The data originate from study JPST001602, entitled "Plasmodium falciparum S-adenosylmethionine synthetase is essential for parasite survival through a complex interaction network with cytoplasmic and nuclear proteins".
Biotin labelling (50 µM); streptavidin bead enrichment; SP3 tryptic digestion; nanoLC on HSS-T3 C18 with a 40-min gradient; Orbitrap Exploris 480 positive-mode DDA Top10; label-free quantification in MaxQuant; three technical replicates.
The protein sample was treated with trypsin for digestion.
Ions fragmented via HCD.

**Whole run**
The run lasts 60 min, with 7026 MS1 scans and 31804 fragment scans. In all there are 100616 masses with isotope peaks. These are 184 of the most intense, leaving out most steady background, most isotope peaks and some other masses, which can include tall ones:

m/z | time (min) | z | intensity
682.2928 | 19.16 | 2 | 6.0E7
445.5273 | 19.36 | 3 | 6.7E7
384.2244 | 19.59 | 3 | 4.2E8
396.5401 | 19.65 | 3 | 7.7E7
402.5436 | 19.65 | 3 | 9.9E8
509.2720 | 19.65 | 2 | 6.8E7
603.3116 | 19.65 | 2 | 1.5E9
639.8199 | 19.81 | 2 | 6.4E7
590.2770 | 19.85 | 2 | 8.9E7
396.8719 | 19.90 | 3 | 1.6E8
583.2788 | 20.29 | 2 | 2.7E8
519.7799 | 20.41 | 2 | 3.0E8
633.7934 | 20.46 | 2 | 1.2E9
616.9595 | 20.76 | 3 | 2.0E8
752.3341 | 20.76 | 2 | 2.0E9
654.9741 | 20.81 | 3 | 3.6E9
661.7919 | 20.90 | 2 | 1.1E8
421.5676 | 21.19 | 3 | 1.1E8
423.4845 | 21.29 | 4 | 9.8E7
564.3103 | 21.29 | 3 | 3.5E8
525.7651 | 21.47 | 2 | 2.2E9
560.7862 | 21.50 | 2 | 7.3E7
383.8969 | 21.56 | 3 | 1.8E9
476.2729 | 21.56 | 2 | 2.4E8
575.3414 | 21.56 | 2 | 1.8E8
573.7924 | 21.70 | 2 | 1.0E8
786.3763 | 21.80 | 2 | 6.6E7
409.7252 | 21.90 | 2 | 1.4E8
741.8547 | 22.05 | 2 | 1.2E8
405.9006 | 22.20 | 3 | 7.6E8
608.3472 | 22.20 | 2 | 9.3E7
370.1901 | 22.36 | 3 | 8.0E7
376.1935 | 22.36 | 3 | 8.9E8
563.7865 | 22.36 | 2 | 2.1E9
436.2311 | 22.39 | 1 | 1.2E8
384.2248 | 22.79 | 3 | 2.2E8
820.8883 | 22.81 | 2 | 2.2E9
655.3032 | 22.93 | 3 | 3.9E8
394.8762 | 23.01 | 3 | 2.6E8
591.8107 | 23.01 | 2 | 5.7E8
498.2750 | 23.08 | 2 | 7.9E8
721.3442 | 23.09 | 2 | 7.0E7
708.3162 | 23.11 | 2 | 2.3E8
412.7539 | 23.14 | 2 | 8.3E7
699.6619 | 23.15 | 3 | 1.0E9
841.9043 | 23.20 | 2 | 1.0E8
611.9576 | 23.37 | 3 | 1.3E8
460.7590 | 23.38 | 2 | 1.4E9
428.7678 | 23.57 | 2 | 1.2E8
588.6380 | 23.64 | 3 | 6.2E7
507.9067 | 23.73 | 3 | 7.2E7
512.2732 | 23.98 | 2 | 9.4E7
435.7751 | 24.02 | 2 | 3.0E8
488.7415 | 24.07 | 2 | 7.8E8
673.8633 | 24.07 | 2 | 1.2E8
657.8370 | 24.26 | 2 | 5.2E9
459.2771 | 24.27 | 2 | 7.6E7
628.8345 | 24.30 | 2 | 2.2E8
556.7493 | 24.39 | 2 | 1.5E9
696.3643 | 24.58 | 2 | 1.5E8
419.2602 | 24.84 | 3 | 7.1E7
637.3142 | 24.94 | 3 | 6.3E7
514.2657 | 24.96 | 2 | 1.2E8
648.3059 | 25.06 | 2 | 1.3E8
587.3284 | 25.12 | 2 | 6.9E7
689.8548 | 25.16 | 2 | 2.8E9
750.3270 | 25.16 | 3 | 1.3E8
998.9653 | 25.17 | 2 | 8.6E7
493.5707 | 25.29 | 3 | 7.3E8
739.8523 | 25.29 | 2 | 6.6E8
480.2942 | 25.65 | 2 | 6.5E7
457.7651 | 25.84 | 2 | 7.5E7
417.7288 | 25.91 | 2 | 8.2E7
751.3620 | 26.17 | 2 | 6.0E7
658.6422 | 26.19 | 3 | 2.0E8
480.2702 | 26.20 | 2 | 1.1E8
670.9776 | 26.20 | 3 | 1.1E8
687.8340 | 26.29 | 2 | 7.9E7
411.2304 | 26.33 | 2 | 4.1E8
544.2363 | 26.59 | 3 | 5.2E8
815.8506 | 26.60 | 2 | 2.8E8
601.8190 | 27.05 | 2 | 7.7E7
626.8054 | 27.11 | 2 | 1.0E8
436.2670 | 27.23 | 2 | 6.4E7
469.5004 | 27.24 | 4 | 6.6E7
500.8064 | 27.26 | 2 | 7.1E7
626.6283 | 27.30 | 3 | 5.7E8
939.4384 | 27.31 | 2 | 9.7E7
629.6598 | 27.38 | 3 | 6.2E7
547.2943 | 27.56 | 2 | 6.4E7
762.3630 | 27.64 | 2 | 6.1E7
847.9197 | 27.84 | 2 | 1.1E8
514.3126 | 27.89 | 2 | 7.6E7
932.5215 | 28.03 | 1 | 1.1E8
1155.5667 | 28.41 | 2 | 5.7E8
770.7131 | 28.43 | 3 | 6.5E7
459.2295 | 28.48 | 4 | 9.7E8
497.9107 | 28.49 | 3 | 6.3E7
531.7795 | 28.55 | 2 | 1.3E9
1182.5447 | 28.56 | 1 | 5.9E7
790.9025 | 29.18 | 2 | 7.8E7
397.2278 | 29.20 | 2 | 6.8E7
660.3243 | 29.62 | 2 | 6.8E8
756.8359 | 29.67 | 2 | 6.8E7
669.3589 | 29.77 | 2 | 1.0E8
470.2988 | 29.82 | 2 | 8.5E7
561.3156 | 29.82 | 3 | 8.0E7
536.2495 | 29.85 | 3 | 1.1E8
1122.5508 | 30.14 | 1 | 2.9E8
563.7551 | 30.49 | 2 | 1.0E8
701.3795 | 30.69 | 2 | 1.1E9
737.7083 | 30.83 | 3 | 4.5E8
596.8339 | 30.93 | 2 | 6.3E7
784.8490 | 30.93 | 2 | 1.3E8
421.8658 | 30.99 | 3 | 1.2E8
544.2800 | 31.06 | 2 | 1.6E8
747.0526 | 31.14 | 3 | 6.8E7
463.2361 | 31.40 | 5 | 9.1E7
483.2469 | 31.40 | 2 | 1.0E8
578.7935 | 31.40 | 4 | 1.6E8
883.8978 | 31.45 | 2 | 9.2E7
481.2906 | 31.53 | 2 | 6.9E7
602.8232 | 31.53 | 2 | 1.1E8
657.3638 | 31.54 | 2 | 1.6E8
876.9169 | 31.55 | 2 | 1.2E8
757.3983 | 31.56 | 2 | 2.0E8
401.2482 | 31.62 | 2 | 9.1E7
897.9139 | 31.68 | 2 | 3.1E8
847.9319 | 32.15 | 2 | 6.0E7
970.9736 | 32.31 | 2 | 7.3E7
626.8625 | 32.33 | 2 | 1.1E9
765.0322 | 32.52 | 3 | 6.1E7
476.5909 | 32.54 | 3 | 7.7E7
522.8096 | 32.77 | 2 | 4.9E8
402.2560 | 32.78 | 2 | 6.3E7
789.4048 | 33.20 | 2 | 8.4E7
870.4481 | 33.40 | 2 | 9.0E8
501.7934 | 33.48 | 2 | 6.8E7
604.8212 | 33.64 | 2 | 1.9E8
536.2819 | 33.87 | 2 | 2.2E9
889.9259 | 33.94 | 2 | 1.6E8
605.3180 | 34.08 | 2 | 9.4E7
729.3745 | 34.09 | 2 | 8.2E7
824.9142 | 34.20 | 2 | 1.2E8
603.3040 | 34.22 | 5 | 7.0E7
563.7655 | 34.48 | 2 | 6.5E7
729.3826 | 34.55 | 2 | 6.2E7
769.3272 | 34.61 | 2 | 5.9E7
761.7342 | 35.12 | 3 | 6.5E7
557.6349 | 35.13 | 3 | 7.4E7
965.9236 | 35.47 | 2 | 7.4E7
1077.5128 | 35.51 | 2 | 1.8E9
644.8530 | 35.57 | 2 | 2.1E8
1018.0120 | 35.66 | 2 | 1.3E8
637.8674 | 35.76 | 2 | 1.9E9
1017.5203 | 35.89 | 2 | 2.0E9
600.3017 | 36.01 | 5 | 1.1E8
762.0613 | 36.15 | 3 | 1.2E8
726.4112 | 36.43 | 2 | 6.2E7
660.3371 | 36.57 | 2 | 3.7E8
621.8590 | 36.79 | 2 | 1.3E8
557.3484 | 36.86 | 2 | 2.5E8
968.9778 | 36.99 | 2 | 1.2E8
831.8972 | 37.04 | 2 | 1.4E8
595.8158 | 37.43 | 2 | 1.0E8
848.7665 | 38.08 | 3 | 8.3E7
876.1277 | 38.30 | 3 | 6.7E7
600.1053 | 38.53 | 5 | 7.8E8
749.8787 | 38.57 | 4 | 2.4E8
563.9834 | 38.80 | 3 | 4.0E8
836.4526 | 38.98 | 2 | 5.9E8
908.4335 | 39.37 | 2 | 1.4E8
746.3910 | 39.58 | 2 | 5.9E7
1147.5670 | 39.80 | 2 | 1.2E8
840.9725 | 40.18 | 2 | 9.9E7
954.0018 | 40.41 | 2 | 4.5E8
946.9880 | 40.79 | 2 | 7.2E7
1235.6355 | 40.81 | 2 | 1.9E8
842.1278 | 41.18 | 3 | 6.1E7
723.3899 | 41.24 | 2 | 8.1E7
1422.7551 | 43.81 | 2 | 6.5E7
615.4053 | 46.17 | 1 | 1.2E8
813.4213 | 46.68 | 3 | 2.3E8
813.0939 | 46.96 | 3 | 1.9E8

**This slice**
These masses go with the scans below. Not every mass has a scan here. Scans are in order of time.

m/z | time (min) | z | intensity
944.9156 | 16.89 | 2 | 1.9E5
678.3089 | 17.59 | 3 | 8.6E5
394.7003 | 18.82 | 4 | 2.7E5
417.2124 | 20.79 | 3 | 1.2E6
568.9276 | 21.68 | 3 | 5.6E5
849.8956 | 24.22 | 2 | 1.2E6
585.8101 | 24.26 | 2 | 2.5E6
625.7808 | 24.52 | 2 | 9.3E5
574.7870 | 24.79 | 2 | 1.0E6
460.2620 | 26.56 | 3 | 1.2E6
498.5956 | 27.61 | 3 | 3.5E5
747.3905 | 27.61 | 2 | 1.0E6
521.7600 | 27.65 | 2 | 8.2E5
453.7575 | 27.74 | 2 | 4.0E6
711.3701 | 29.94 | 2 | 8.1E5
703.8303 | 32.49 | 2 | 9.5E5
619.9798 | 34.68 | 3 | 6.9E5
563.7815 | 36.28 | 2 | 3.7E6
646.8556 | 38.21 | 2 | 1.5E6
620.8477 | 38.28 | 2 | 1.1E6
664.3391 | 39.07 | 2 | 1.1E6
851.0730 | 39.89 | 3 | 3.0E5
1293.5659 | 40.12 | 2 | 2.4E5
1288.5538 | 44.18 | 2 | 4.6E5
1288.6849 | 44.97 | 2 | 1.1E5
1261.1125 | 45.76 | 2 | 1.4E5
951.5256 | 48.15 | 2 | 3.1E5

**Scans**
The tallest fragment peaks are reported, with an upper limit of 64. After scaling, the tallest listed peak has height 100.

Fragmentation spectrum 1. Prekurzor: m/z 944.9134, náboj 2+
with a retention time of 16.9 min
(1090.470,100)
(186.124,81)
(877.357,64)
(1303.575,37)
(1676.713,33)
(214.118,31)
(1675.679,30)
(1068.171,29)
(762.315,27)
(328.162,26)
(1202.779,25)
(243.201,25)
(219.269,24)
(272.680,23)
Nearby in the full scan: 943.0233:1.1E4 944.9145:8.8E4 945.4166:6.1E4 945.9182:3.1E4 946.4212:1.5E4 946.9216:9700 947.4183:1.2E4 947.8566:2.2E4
Plausible peptides: {"NVNEENVNVDQDNEEK": 0.90}
Assigned peaks:
762.315 → y6
877.357 → y7
1090.470 → y9
1303.575 → y11
1675.679 → y14
214.118 → b2
328.162 → b3
186.124 → a2

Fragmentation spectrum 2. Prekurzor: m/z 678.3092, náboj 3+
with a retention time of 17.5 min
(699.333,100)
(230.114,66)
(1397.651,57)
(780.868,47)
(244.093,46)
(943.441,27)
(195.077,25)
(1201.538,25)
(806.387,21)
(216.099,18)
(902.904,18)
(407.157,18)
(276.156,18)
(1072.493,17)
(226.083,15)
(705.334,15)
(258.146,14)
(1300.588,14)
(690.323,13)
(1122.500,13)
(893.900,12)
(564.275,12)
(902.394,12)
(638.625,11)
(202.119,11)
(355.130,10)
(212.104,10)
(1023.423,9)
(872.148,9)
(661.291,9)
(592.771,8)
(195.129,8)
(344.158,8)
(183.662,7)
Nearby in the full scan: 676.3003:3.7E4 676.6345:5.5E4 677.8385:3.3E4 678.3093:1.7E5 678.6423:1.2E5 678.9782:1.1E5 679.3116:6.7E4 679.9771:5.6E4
Plausible peptides: {"TQNEYPVEEHTSNEVEK": 0.99}
Assigned peaks:
276.156 → y2
705.334 → y6
806.387 → y7
943.441 → y8
1072.493 → y9
1201.538 → y10
1300.588 → y11
1397.651 → y12
699.333 → y12^2
780.868 → y13^2
902.394 → y15^2
230.114 → b2
344.158 → b3
258.146 → y2-18
690.323 → y12-18^2
893.900 → y15-17^2
212.104 → b2-18
202.119 → a2
216.099 → int NE-28
226.083 → int NE-18
244.093 → int NE
407.157 → int NEY

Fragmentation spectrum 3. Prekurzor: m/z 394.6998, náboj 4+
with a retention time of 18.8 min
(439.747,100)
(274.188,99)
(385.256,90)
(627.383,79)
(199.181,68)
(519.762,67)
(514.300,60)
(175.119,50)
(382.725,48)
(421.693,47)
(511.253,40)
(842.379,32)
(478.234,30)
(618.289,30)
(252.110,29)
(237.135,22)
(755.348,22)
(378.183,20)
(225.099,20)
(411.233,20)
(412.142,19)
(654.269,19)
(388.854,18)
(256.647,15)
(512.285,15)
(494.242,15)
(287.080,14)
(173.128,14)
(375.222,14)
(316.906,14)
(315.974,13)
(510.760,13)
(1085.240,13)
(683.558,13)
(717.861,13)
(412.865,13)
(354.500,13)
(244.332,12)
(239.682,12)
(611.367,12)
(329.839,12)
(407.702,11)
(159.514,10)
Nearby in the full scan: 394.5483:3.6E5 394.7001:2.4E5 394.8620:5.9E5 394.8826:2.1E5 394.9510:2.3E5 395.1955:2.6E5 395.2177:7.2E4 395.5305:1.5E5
Plausible peptides: no reliable match

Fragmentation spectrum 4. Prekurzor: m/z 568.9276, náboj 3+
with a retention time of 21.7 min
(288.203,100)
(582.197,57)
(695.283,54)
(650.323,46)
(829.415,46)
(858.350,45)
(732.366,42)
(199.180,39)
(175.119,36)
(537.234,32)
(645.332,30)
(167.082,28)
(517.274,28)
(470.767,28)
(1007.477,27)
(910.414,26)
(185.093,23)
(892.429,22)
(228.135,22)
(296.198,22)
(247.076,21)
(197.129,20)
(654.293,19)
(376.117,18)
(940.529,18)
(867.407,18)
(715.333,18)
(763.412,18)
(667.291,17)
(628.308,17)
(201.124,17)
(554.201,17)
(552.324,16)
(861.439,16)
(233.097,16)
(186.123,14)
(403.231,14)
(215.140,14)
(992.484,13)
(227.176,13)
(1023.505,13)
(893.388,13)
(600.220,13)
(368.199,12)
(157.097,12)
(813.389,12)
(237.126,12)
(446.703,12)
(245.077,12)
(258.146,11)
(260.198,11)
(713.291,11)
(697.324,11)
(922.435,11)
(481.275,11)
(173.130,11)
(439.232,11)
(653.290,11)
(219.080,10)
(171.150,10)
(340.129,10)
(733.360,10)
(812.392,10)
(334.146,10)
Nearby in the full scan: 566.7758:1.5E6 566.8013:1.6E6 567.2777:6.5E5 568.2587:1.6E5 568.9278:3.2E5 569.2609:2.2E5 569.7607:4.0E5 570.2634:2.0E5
Plausible peptides: {"EMSDHIYPSQNDIR": 0.99}
Assigned peaks:
175.119 → y1
288.203 → y2
403.231 → y3
517.274 → y4
645.332 → y5
732.366 → y6
829.415 → y7
992.484 → y8
713.291 → b6
628.308 → y5-17
715.333 → y6-17
812.392 → y7-17
582.197 → b5-18
695.283 → b6-18
858.350 → b7-18
233.097 → a2
157.097 → int PS-28
167.082 → int PS-18
185.093 → int PS
219.080 → int MS
Probably mixed in: MDEIITC(cam)EK (2+), giving b2 247.076, b3 376.117, y4 537.234, y5 650.323, y8 1007.477

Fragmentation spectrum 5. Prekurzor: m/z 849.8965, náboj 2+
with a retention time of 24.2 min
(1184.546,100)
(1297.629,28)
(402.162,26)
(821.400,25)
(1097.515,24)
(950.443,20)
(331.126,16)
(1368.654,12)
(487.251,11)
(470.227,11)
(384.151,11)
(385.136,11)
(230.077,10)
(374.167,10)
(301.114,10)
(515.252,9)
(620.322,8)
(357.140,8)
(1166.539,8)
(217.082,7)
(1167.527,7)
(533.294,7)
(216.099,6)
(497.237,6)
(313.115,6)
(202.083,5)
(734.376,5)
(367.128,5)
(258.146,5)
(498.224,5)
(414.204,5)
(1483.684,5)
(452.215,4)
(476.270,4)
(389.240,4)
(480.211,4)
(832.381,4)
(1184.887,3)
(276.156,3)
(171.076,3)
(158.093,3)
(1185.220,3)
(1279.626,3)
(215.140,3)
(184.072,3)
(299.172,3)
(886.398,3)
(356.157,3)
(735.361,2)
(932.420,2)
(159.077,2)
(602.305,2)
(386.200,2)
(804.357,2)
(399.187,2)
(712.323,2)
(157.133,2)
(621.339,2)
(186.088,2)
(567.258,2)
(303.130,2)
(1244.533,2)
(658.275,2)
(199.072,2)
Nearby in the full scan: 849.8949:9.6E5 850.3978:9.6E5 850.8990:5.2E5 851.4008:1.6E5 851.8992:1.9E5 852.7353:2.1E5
Plausible peptides: {"TNN(deam)AISFESNSGSLEK": 0.60, "TN(deam)NAISFESNSGSLEK": 0.35}
The peaks do not settle the modification site.
Assigned peaks, assuming the first:
276.156 → y2
389.240 → y3
476.270 → y4
533.294 → y5
620.322 → y6
734.376 → y7
821.400 → y8
950.443 → y9
1097.515 → y10
1184.546 → y11
1297.629 → y12
1368.654 → y13
1483.684 → y14
216.099 → b2
331.126 → b3
402.162 → b4
515.252 → b5
258.146 → y2-18
1166.539 → y11-18
1167.527 → y11-17
1279.626 → y12-18
199.072 → b2-17
313.115 → b3-18
384.151 → b4-18
385.136 → b4-17
497.237 → b5-18
498.224 → b5-17
303.130 → a3
374.167 → a4
487.251 → a5
184.072 → int SN-18
202.083 → int SN
217.082 → int ES
230.077 → int NN(deam)
301.114 → int NN(deam)A

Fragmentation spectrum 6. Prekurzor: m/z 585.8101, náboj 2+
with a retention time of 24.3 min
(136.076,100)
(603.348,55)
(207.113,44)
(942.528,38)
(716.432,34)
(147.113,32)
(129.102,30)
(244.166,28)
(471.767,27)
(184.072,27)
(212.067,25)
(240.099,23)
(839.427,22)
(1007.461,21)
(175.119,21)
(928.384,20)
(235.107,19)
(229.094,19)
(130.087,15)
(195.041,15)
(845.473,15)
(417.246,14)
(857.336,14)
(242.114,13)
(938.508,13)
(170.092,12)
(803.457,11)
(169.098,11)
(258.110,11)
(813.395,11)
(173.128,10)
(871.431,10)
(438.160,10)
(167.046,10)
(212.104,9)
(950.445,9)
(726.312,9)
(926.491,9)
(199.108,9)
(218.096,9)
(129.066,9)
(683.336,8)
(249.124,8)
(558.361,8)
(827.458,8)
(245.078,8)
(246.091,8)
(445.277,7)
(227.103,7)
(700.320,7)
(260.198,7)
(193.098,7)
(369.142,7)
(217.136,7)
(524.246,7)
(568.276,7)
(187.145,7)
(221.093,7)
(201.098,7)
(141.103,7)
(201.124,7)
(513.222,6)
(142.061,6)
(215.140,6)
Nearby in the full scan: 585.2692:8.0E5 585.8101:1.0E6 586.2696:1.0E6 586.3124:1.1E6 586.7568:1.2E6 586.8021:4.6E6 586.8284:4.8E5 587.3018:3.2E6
Plausible peptides: {"NNPESALNAIK": 0.99}
Assigned peaks:
147.113 → y1
260.198 → y2
445.277 → y4
558.361 → y5
716.432 → y7
845.473 → y8
942.528 → y9
471.767 → y9^2
229.094 → b2
129.102 → y1-18
130.087 → y1-17
827.458 → y8-18
212.067 → b2-17
438.160 → b4-17
201.098 → a2

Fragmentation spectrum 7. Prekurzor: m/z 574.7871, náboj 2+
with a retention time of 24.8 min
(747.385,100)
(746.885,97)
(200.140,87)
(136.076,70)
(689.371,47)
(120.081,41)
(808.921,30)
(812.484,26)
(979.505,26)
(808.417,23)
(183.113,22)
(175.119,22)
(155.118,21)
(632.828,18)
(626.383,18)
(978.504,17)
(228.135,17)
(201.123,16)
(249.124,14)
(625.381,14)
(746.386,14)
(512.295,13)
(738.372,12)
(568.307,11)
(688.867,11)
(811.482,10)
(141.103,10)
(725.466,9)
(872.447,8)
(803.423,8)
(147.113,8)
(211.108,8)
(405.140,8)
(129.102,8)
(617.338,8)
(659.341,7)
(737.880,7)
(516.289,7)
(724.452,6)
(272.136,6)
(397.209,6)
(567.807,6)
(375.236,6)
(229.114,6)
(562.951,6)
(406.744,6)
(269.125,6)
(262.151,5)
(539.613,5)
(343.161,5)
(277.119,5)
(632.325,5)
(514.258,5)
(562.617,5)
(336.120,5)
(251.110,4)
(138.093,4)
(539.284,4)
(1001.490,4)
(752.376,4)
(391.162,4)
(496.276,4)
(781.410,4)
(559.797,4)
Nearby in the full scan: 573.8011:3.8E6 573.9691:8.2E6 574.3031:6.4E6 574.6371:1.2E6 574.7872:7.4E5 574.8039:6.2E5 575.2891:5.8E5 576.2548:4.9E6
Plausible peptides: {"FENVYVSYK": 0.99}
Assigned peaks:
147.113 → y1
397.209 → y3
496.276 → y4
659.341 → y5
872.447 → y7
1001.490 → y8
277.119 → b2
391.162 → b3
129.102 → y1-18
249.124 → a2
120.081 → imm F
136.076 → imm Y
Probably mixed in: DGYSVIHLSR (2+), giving y1 175.119, y2 262.151, b3 336.120, y3 375.236, y4 512.295, y5 625.381, y6 724.452, y7 811.482

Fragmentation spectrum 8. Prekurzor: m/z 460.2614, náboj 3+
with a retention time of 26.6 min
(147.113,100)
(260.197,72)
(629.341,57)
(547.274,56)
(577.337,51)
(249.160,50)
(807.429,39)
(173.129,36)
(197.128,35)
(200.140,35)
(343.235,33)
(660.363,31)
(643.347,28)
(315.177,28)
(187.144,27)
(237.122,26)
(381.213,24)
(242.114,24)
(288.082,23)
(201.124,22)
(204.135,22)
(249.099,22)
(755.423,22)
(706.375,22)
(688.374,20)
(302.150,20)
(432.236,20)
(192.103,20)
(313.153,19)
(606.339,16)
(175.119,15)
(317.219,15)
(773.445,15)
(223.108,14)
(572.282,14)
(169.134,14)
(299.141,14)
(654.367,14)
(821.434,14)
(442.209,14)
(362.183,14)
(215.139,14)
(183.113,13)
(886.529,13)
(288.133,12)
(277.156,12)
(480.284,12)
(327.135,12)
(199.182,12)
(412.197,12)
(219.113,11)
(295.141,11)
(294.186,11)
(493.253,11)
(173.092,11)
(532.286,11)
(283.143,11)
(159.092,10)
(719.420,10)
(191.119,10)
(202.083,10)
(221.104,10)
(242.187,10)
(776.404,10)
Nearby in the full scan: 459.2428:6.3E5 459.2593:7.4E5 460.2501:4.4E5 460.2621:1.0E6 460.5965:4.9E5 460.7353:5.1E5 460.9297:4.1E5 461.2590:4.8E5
Plausible peptides: {"NIQHIIIN(deam)GDIK": 0.98}
Assigned peaks:
147.113 → y1
260.197 → y2
547.274 → y5
660.363 → y6
773.445 → y7
886.529 → y8
493.253 → b4
606.339 → b5
719.420 → b6
242.187 → y2-18
755.423 → y7-18
200.140 → a2
288.082 → int N(deam)GD

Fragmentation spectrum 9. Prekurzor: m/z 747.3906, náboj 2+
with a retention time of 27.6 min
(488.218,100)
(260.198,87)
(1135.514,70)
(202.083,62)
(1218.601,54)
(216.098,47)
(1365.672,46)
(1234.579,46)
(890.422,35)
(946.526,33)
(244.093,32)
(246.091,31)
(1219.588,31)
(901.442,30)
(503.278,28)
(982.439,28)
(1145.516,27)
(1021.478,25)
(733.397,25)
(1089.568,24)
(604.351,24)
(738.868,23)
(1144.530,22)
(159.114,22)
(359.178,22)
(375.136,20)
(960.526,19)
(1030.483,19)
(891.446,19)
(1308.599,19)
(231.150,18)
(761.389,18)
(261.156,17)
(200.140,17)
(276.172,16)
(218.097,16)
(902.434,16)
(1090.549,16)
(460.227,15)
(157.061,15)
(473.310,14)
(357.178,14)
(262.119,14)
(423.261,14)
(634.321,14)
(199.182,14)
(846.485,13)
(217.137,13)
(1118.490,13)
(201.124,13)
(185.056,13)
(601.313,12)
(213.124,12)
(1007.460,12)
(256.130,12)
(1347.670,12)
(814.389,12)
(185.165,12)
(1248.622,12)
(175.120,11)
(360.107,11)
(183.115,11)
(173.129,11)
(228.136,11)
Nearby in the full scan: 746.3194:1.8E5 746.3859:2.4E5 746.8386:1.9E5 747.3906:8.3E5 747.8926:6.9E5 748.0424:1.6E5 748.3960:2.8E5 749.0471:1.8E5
Plausible peptides: {"KFEENLEMNVIK": 0.99}
Assigned peaks:
260.198 → y2
473.310 → y4
604.351 → y5
733.397 → y6
846.485 → y7
960.526 → y8
1089.568 → y9
1218.601 → y10
1365.672 → y11
276.172 → b2
761.389 → b6
890.422 → b7
1021.478 → b8
1135.514 → b9
1234.579 → b10
1347.670 → b11
1118.490 → b9-17
738.868 → precursor-17^2
357.178 → int ENL
375.136 → int EMN
488.218 → int NLEM

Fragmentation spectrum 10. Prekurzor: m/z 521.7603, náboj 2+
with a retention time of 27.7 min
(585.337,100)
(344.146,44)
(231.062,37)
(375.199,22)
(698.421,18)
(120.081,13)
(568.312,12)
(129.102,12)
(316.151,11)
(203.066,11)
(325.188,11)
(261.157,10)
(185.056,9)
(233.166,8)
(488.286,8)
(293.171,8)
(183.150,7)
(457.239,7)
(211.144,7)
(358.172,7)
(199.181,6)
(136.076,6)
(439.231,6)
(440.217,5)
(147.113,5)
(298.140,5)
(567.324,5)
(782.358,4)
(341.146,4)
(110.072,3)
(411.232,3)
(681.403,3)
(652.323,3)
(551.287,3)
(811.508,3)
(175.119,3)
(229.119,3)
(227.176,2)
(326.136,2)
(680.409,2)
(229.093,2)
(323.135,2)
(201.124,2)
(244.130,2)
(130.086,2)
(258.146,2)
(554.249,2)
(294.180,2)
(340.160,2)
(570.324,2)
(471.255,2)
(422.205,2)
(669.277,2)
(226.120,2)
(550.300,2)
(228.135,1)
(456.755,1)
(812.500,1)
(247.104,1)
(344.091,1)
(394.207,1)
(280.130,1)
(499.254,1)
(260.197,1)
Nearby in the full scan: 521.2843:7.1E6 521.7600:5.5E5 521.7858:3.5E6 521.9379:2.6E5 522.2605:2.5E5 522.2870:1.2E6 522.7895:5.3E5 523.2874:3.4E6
Plausible peptides: {"FIIDYDEK": 0.90}
Assigned peaks:
147.113 → y1
554.249 → y4
669.277 → y5
782.358 → y6
261.157 → b2
652.323 → b5
129.102 → y1-18
130.086 → y1-17
258.146 → y2-18
326.136 → y5-18^2
471.255 → b4-18
233.166 → a2
120.081 → imm F
136.076 → imm Y
Probably mixed in: DDLLPLNNK (2+), giving b2 231.062, b3 344.146, y3 375.199, y4 488.286, y5 585.337, y6 698.421, y7 811.508

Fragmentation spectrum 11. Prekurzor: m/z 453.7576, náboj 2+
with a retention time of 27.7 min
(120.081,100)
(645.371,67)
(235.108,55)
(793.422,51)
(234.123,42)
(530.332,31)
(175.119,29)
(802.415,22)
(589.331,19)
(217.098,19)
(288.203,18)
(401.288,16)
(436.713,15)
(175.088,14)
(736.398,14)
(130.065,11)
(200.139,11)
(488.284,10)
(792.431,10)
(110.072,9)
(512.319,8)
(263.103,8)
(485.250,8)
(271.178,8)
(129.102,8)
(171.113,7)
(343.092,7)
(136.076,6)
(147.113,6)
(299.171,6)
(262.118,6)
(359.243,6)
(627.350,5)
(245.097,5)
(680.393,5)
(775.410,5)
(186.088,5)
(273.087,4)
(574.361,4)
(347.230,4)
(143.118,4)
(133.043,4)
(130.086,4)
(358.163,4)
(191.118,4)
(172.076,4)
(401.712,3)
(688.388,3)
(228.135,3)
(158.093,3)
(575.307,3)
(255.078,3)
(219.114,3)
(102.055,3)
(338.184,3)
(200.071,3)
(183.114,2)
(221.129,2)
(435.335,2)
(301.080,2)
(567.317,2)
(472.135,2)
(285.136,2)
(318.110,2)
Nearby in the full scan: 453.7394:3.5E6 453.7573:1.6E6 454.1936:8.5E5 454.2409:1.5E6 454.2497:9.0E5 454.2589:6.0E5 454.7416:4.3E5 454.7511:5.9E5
Plausible peptides: {"IGFTELAR": 0.95}
Assigned peaks:
175.119 → y1
359.243 → y3
488.284 → y4
589.331 → y5
736.398 → y6
793.422 → y7
171.113 → b2
158.093 → y1-17
775.410 → y7-18
143.118 → a2
102.055 → imm E
120.081 → imm F

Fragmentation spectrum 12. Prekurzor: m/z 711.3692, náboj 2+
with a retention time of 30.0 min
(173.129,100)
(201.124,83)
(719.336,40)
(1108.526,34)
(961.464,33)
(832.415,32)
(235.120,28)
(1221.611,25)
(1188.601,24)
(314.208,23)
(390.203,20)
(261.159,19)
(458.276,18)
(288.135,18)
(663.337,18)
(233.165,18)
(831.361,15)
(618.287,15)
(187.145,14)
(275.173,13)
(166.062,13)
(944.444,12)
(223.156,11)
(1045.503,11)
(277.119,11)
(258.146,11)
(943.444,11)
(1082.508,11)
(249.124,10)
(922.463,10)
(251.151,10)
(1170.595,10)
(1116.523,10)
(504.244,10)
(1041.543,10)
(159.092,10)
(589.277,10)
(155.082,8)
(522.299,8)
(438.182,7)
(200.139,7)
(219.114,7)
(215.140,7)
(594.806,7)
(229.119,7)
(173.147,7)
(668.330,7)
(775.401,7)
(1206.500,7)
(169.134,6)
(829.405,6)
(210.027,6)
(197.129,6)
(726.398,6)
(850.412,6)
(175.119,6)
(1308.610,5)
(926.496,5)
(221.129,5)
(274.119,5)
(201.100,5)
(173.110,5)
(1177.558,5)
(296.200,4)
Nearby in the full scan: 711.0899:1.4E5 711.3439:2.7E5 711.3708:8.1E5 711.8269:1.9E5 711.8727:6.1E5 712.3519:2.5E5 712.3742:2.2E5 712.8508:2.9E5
Plausible peptides: {"TVLFEITNNDQK": 0.99}
Assigned peaks:
275.173 → y2
390.203 → y3
504.244 → y4
618.287 → y5
719.336 → y6
832.415 → y7
961.464 → y8
1108.526 → y9
1221.611 → y10
201.124 → b2
314.208 → b3
258.146 → y2-17
943.444 → y8-18
944.444 → y8-17
296.200 → b3-18
173.129 → a2
187.145 → int IT-28
197.129 → int IT-18
215.140 → int IT
233.165 → int LF-28
249.124 → int FE-28
261.159 → int LF
277.119 → int FE

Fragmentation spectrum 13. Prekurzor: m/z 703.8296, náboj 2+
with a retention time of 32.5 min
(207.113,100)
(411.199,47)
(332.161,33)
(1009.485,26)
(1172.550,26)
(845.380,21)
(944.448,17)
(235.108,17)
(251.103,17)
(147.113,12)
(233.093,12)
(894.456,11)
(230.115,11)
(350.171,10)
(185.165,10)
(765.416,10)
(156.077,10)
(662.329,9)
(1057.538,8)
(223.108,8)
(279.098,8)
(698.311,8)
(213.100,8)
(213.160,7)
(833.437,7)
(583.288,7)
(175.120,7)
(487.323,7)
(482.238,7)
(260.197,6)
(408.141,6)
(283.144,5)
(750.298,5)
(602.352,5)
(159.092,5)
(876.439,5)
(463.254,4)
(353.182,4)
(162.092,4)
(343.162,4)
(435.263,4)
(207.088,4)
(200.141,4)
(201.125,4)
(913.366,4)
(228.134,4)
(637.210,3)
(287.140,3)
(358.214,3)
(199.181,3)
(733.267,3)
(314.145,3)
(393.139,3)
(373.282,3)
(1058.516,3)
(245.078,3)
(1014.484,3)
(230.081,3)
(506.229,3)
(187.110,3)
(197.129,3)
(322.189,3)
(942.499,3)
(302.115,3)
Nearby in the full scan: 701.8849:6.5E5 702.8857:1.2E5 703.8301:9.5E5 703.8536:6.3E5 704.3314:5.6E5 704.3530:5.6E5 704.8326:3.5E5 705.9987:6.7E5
Plausible peptides: {"SFYDEYDNLIK": 0.99}
Assigned peaks:
147.113 → y1
260.197 → y2
373.282 → y3
487.323 → y4
602.352 → y5
765.416 → y6
894.456 → y7
1009.485 → y8
1172.550 → y9
235.108 → b2
207.113 → a2
343.162 → int DNL
393.139 → int YDN
408.141 → int YDE
506.229 → int YDNL

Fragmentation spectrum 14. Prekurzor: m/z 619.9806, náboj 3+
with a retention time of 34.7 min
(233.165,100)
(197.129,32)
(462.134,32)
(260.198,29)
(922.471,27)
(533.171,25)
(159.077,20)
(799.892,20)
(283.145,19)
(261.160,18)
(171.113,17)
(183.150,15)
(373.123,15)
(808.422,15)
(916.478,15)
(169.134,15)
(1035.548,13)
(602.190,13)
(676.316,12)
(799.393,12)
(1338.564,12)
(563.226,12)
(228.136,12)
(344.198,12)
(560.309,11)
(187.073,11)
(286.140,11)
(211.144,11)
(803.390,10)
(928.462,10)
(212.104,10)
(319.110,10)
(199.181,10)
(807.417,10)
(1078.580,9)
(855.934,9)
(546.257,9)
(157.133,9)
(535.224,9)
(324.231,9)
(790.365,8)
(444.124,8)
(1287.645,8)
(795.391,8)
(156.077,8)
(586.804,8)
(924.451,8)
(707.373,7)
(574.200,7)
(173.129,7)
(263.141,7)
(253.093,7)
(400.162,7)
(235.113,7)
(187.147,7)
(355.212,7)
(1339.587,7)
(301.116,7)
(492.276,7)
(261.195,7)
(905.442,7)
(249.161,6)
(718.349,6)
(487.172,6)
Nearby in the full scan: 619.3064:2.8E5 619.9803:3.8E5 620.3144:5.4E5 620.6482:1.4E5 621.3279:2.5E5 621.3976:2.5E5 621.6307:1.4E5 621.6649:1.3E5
Plausible peptides: {"FIYFDHINTFGQDIK": 0.99}
Assigned peaks:
260.198 → y2
560.309 → y5
707.373 → y6
808.422 → y7
922.471 → y8
1035.548 → y9
586.804 → y10^2
1287.645 → y11
799.393 → y13^2
855.934 → y14^2
261.160 → b2
905.442 → y8-17
233.165 → a2
301.116 → int GQD
400.162 → int FDH
563.226 → int YFDH
799.892 → y13^2 isotope

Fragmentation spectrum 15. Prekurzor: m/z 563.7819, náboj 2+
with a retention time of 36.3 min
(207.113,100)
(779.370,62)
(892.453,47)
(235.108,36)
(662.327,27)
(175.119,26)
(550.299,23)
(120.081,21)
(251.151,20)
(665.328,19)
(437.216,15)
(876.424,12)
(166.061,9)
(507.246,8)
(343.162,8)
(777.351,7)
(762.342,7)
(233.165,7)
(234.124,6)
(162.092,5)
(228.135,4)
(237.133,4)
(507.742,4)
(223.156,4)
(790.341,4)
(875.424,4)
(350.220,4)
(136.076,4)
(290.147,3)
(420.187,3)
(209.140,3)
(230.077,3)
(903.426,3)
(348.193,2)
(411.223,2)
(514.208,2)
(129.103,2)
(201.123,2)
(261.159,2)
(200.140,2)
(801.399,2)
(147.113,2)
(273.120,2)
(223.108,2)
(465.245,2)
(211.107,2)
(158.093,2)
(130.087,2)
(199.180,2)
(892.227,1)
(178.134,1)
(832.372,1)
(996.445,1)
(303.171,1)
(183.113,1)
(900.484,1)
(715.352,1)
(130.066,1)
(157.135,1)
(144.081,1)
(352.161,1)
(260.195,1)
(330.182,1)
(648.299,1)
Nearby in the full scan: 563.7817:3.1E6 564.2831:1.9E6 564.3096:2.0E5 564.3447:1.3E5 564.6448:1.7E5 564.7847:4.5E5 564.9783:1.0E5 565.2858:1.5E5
Plausible peptides: {"SFINDIFDR": 0.99}
Assigned peaks:
175.119 → y1
290.147 → y2
437.216 → y3
550.299 → y4
665.328 → y5
779.370 → y6
892.453 → y7
235.108 → b2
348.193 → b3
158.093 → y1-17
273.120 → y2-17
420.187 → y3-17
648.299 → y5-17
762.342 → y6-17
875.424 → y7-17
330.182 → b3-18
207.113 → a2
200.140 → int IN-28
228.135 → int IN
230.077 → int ND
233.165 → int FI-28
261.159 → int FI
343.162 → int IND
120.081 → imm F

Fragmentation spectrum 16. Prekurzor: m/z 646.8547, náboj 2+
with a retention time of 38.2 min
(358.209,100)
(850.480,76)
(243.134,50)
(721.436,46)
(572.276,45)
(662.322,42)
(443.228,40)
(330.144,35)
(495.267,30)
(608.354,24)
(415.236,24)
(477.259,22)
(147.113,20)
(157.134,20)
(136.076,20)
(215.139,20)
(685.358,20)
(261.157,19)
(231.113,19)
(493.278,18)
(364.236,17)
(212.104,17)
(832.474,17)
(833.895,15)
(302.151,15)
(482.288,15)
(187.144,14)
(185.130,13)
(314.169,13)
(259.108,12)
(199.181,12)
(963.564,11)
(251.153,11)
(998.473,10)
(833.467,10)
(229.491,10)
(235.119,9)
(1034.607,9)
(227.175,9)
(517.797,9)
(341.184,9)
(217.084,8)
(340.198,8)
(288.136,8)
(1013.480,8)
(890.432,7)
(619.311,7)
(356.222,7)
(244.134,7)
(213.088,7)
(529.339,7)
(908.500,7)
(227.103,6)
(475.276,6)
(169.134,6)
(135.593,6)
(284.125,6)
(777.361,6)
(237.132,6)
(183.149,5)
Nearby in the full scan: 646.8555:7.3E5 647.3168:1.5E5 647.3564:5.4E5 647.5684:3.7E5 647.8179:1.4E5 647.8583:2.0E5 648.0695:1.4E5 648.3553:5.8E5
Plausible peptides: {"(pyro)-QFALEILHPNK": 0.99}
Assigned peaks:
147.113 → y1
261.157 → y2
358.209 → y3
495.267 → y4
608.354 → y5
721.436 → y6
850.480 → y7
963.564 → y8
482.288 → y8^2
1034.607 → y9
517.797 → y9^2
259.108 → b2
330.144 → b3
443.228 → b4
572.276 → b5
685.358 → b6
244.134 → y2-17
340.198 → y3-18
341.184 → y3-17
477.259 → y4-18
832.474 → y7-18
833.467 → y7-17
231.113 → a2
302.151 → a3
415.236 → a4
157.134 → int AL-28
185.130 → int AL
199.181 → int IL-28
212.104 → int PN
215.139 → int LE-28
227.175 → int IL
235.119 → int HP
243.134 → int LE
251.153 → int LH
314.169 → int ALE
364.236 → int ILH
493.278 → int EILH

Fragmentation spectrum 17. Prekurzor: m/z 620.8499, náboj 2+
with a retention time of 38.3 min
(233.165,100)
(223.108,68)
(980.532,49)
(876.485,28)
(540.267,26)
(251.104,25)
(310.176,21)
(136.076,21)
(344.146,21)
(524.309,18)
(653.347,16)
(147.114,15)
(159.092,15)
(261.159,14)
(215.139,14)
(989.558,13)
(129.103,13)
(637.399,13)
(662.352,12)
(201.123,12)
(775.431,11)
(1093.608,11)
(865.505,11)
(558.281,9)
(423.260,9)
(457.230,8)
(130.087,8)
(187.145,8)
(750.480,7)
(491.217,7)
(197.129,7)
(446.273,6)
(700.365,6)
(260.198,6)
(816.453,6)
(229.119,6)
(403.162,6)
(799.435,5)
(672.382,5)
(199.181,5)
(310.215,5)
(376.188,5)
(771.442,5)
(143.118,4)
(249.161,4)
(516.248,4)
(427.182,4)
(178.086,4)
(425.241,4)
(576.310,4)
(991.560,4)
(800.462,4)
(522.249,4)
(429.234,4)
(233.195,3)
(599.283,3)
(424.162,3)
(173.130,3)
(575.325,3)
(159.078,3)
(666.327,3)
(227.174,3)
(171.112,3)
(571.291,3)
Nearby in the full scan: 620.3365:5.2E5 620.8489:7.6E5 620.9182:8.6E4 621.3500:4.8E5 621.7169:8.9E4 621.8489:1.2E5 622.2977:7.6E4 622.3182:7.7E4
Plausible peptides: {"FLDDIITIYK": 0.99}
Assigned peaks:
147.114 → y1
310.176 → y2
423.260 → y3
524.309 → y4
637.399 → y5
750.480 → y6
865.505 → y7
980.532 → y8
1093.608 → y9
261.159 → b2
376.188 → b3
491.217 → b4
129.103 → y1-18
130.087 → y1-17
233.165 → a2
187.145 → int IT-28
197.129 → int IT-18
199.181 → int II-28
201.123 → int LD-28
215.139 → int IT
227.174 → int II
229.119 → int LD
344.146 → int LDD
457.230 → int LDDI
136.076 → imm Y

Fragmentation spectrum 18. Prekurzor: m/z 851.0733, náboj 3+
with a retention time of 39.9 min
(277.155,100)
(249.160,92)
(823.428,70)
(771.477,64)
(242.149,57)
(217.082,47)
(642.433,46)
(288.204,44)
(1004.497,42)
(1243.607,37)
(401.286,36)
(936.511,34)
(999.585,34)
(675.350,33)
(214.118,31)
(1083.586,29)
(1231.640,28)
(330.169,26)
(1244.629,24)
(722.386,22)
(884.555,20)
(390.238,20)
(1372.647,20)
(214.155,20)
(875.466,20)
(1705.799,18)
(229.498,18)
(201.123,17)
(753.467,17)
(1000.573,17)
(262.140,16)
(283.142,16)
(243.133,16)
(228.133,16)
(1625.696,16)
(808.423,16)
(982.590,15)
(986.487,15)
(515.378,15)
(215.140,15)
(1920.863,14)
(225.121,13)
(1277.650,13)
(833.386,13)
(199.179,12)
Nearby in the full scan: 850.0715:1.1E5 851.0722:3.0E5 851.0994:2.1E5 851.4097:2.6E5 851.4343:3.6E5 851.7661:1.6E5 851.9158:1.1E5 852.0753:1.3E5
Plausible peptides: unidentified

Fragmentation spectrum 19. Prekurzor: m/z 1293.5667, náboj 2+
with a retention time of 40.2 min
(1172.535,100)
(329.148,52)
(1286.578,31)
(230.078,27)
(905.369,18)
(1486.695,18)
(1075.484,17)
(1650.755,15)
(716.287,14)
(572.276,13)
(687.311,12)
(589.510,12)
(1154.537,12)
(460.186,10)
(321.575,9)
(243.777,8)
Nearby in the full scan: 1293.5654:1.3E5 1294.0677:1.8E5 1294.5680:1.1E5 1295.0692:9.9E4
Plausible peptides: {"NDVMSFNEYSLNPGLSMDDFYK": 0.90}
Assigned peaks:
572.276 → y4
687.311 → y5
905.369 → y7
1075.484 → y9
1172.535 → y10
1286.578 → y11
1486.695 → y13
230.078 → b2
329.148 → b3
460.186 → b4
1154.537 → y10-18

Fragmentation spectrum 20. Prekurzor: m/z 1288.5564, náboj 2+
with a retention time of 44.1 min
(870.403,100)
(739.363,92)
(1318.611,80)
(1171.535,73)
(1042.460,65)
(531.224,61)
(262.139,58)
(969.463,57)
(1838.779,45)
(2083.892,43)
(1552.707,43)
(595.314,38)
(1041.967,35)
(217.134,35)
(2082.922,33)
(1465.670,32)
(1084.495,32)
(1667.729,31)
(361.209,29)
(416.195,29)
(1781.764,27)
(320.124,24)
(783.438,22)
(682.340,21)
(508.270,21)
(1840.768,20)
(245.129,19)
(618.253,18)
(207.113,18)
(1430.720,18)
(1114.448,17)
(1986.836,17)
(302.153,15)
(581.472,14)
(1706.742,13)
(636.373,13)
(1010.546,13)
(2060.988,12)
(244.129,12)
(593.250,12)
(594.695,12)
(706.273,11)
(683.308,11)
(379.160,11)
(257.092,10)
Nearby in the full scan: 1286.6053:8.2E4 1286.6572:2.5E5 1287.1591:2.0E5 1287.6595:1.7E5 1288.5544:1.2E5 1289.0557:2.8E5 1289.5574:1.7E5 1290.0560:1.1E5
Plausible peptides: {"FGDSSPFGNDSFFSDVMGSSFVDK": 0.99}
Assigned peaks:
262.139 → y2
361.209 → y3
508.270 → y4
595.314 → y5
682.340 → y6
739.363 → y7
870.403 → y8
969.463 → y9
1084.495 → y10
1171.535 → y11
1318.611 → y12
1465.670 → y13
1552.707 → y14
1667.729 → y15
1781.764 → y16
1838.779 → y17
2082.922 → y19
1041.967 → y19^2
320.124 → b3
244.129 → y2-18
217.134 → int PF-28
245.129 → int PF
302.153 → int PFG
379.160 → int GSSF
416.195 → int PFGN
531.224 → int PFGND
618.253 → int PFGNDS
1042.460 → y19^2 isotope

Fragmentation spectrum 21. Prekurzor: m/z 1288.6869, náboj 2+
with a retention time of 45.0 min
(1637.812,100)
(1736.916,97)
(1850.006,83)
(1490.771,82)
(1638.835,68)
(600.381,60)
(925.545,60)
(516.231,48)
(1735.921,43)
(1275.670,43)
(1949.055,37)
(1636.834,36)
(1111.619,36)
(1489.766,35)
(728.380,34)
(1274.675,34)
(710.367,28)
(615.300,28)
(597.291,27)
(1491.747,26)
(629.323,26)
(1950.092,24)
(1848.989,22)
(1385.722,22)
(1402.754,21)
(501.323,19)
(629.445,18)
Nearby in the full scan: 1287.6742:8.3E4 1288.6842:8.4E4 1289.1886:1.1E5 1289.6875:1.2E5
Plausible peptides: {"LTEGDIVIVFSQYGEPIDVNLVR": 0.99}
Assigned peaks:
501.323 → y4
600.381 → y5
925.545 → y8
1111.619 → y10
1274.675 → y11
1402.754 → y12
1489.766 → y13
1636.834 → y14
1735.921 → y15
1848.989 → y16
516.231 → b5
629.323 → b6
728.380 → b7
1385.722 → y12-17
710.367 → b7-18
1275.670 → y11 isotope

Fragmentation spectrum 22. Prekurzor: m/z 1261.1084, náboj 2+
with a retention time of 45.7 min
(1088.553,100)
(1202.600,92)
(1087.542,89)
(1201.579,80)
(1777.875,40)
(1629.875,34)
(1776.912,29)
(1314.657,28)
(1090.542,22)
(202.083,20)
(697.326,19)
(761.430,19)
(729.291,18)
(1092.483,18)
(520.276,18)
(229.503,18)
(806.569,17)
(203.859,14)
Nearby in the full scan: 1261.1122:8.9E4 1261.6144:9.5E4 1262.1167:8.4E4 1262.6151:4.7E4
Plausible peptides: {"AMDNSNLFSNLINPNDLQEMIK": 0.60, "other": 0.40}
Assigned peaks:
520.276 → y4
761.430 → y6
1087.542 → y9
1201.579 → y10
1314.657 → y11
729.291 → b7-17
1088.553 → y9 isotope

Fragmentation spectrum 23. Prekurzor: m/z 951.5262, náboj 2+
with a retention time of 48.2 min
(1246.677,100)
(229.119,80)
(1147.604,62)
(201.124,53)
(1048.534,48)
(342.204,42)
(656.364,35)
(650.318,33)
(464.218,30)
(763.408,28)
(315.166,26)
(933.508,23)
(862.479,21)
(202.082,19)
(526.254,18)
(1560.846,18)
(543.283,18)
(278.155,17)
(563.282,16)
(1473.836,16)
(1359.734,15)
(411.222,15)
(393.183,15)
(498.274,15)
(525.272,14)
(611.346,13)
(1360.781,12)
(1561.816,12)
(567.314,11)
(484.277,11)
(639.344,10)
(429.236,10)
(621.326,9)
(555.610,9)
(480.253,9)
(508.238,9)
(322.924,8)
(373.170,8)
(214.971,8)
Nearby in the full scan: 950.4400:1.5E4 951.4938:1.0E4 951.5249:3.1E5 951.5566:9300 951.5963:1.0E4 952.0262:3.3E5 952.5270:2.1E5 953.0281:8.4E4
Plausible peptides: {"DLLSNIVVDAVLSVADMK": 0.90}
Assigned peaks:
278.155 → y2
393.183 → y3
464.218 → y4
563.282 → y5
650.318 → y6
763.408 → y7
862.479 → y8
933.508 → y9
1048.534 → y10
1147.604 → y11
1246.677 → y12
1359.734 → y13
1560.846 → y15
229.119 → b2
342.204 → b3
429.236 → b4
543.283 → b5
656.364 → b6
411.222 → b4-18
525.272 → b5-18
526.254 → b5-17
639.344 → b6-17
201.124 → a2
202.082 → int SN
315.166 → int LSN
373.170 → int SVAD

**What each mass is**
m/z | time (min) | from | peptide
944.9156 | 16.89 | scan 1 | NVNEENVNVDQDNEEK
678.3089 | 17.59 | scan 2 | TQNEYPVEEHTSNEVEK
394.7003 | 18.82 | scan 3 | unknown
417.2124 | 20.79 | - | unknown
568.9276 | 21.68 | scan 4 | EMSDHIYPSQNDIR
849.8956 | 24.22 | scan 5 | TNN(deam)AISFESNSGSLEK (site uncertain)
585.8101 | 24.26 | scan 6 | NNPESALNAIK
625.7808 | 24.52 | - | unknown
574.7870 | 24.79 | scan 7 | FENVYVSYK
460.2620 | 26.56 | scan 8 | NIQHIIIN(deam)GDIK
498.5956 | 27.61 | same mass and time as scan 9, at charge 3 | KFEENLEMNVIK
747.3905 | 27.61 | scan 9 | KFEENLEMNVIK
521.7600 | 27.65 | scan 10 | FIIDYDEK
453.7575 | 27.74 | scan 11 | IGFTELAR
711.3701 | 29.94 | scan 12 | TVLFEITNNDQK
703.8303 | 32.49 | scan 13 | SFYDEYDNLIK
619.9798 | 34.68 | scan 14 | FIYFDHINTFGQDIK
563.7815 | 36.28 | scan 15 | SFINDIFDR
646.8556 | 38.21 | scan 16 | (pyro)-QFALEILHPNK
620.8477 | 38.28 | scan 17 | FLDDIITIYK
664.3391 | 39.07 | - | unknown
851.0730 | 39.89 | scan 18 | unknown
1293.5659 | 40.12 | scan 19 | NDVMSFNEYSLNPGLSMDDFYK
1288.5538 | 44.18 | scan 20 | FGDSSPFGNDSFFSDVMGSSFVDK
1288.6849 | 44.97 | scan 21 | LTEGDIVIVFSQYGEPIDVNLVR
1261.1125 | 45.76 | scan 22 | AMDNSNLFSNLINPNDLQEMIK (uncertain)
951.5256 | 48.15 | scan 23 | DLLSNIVVDAVLSVADMK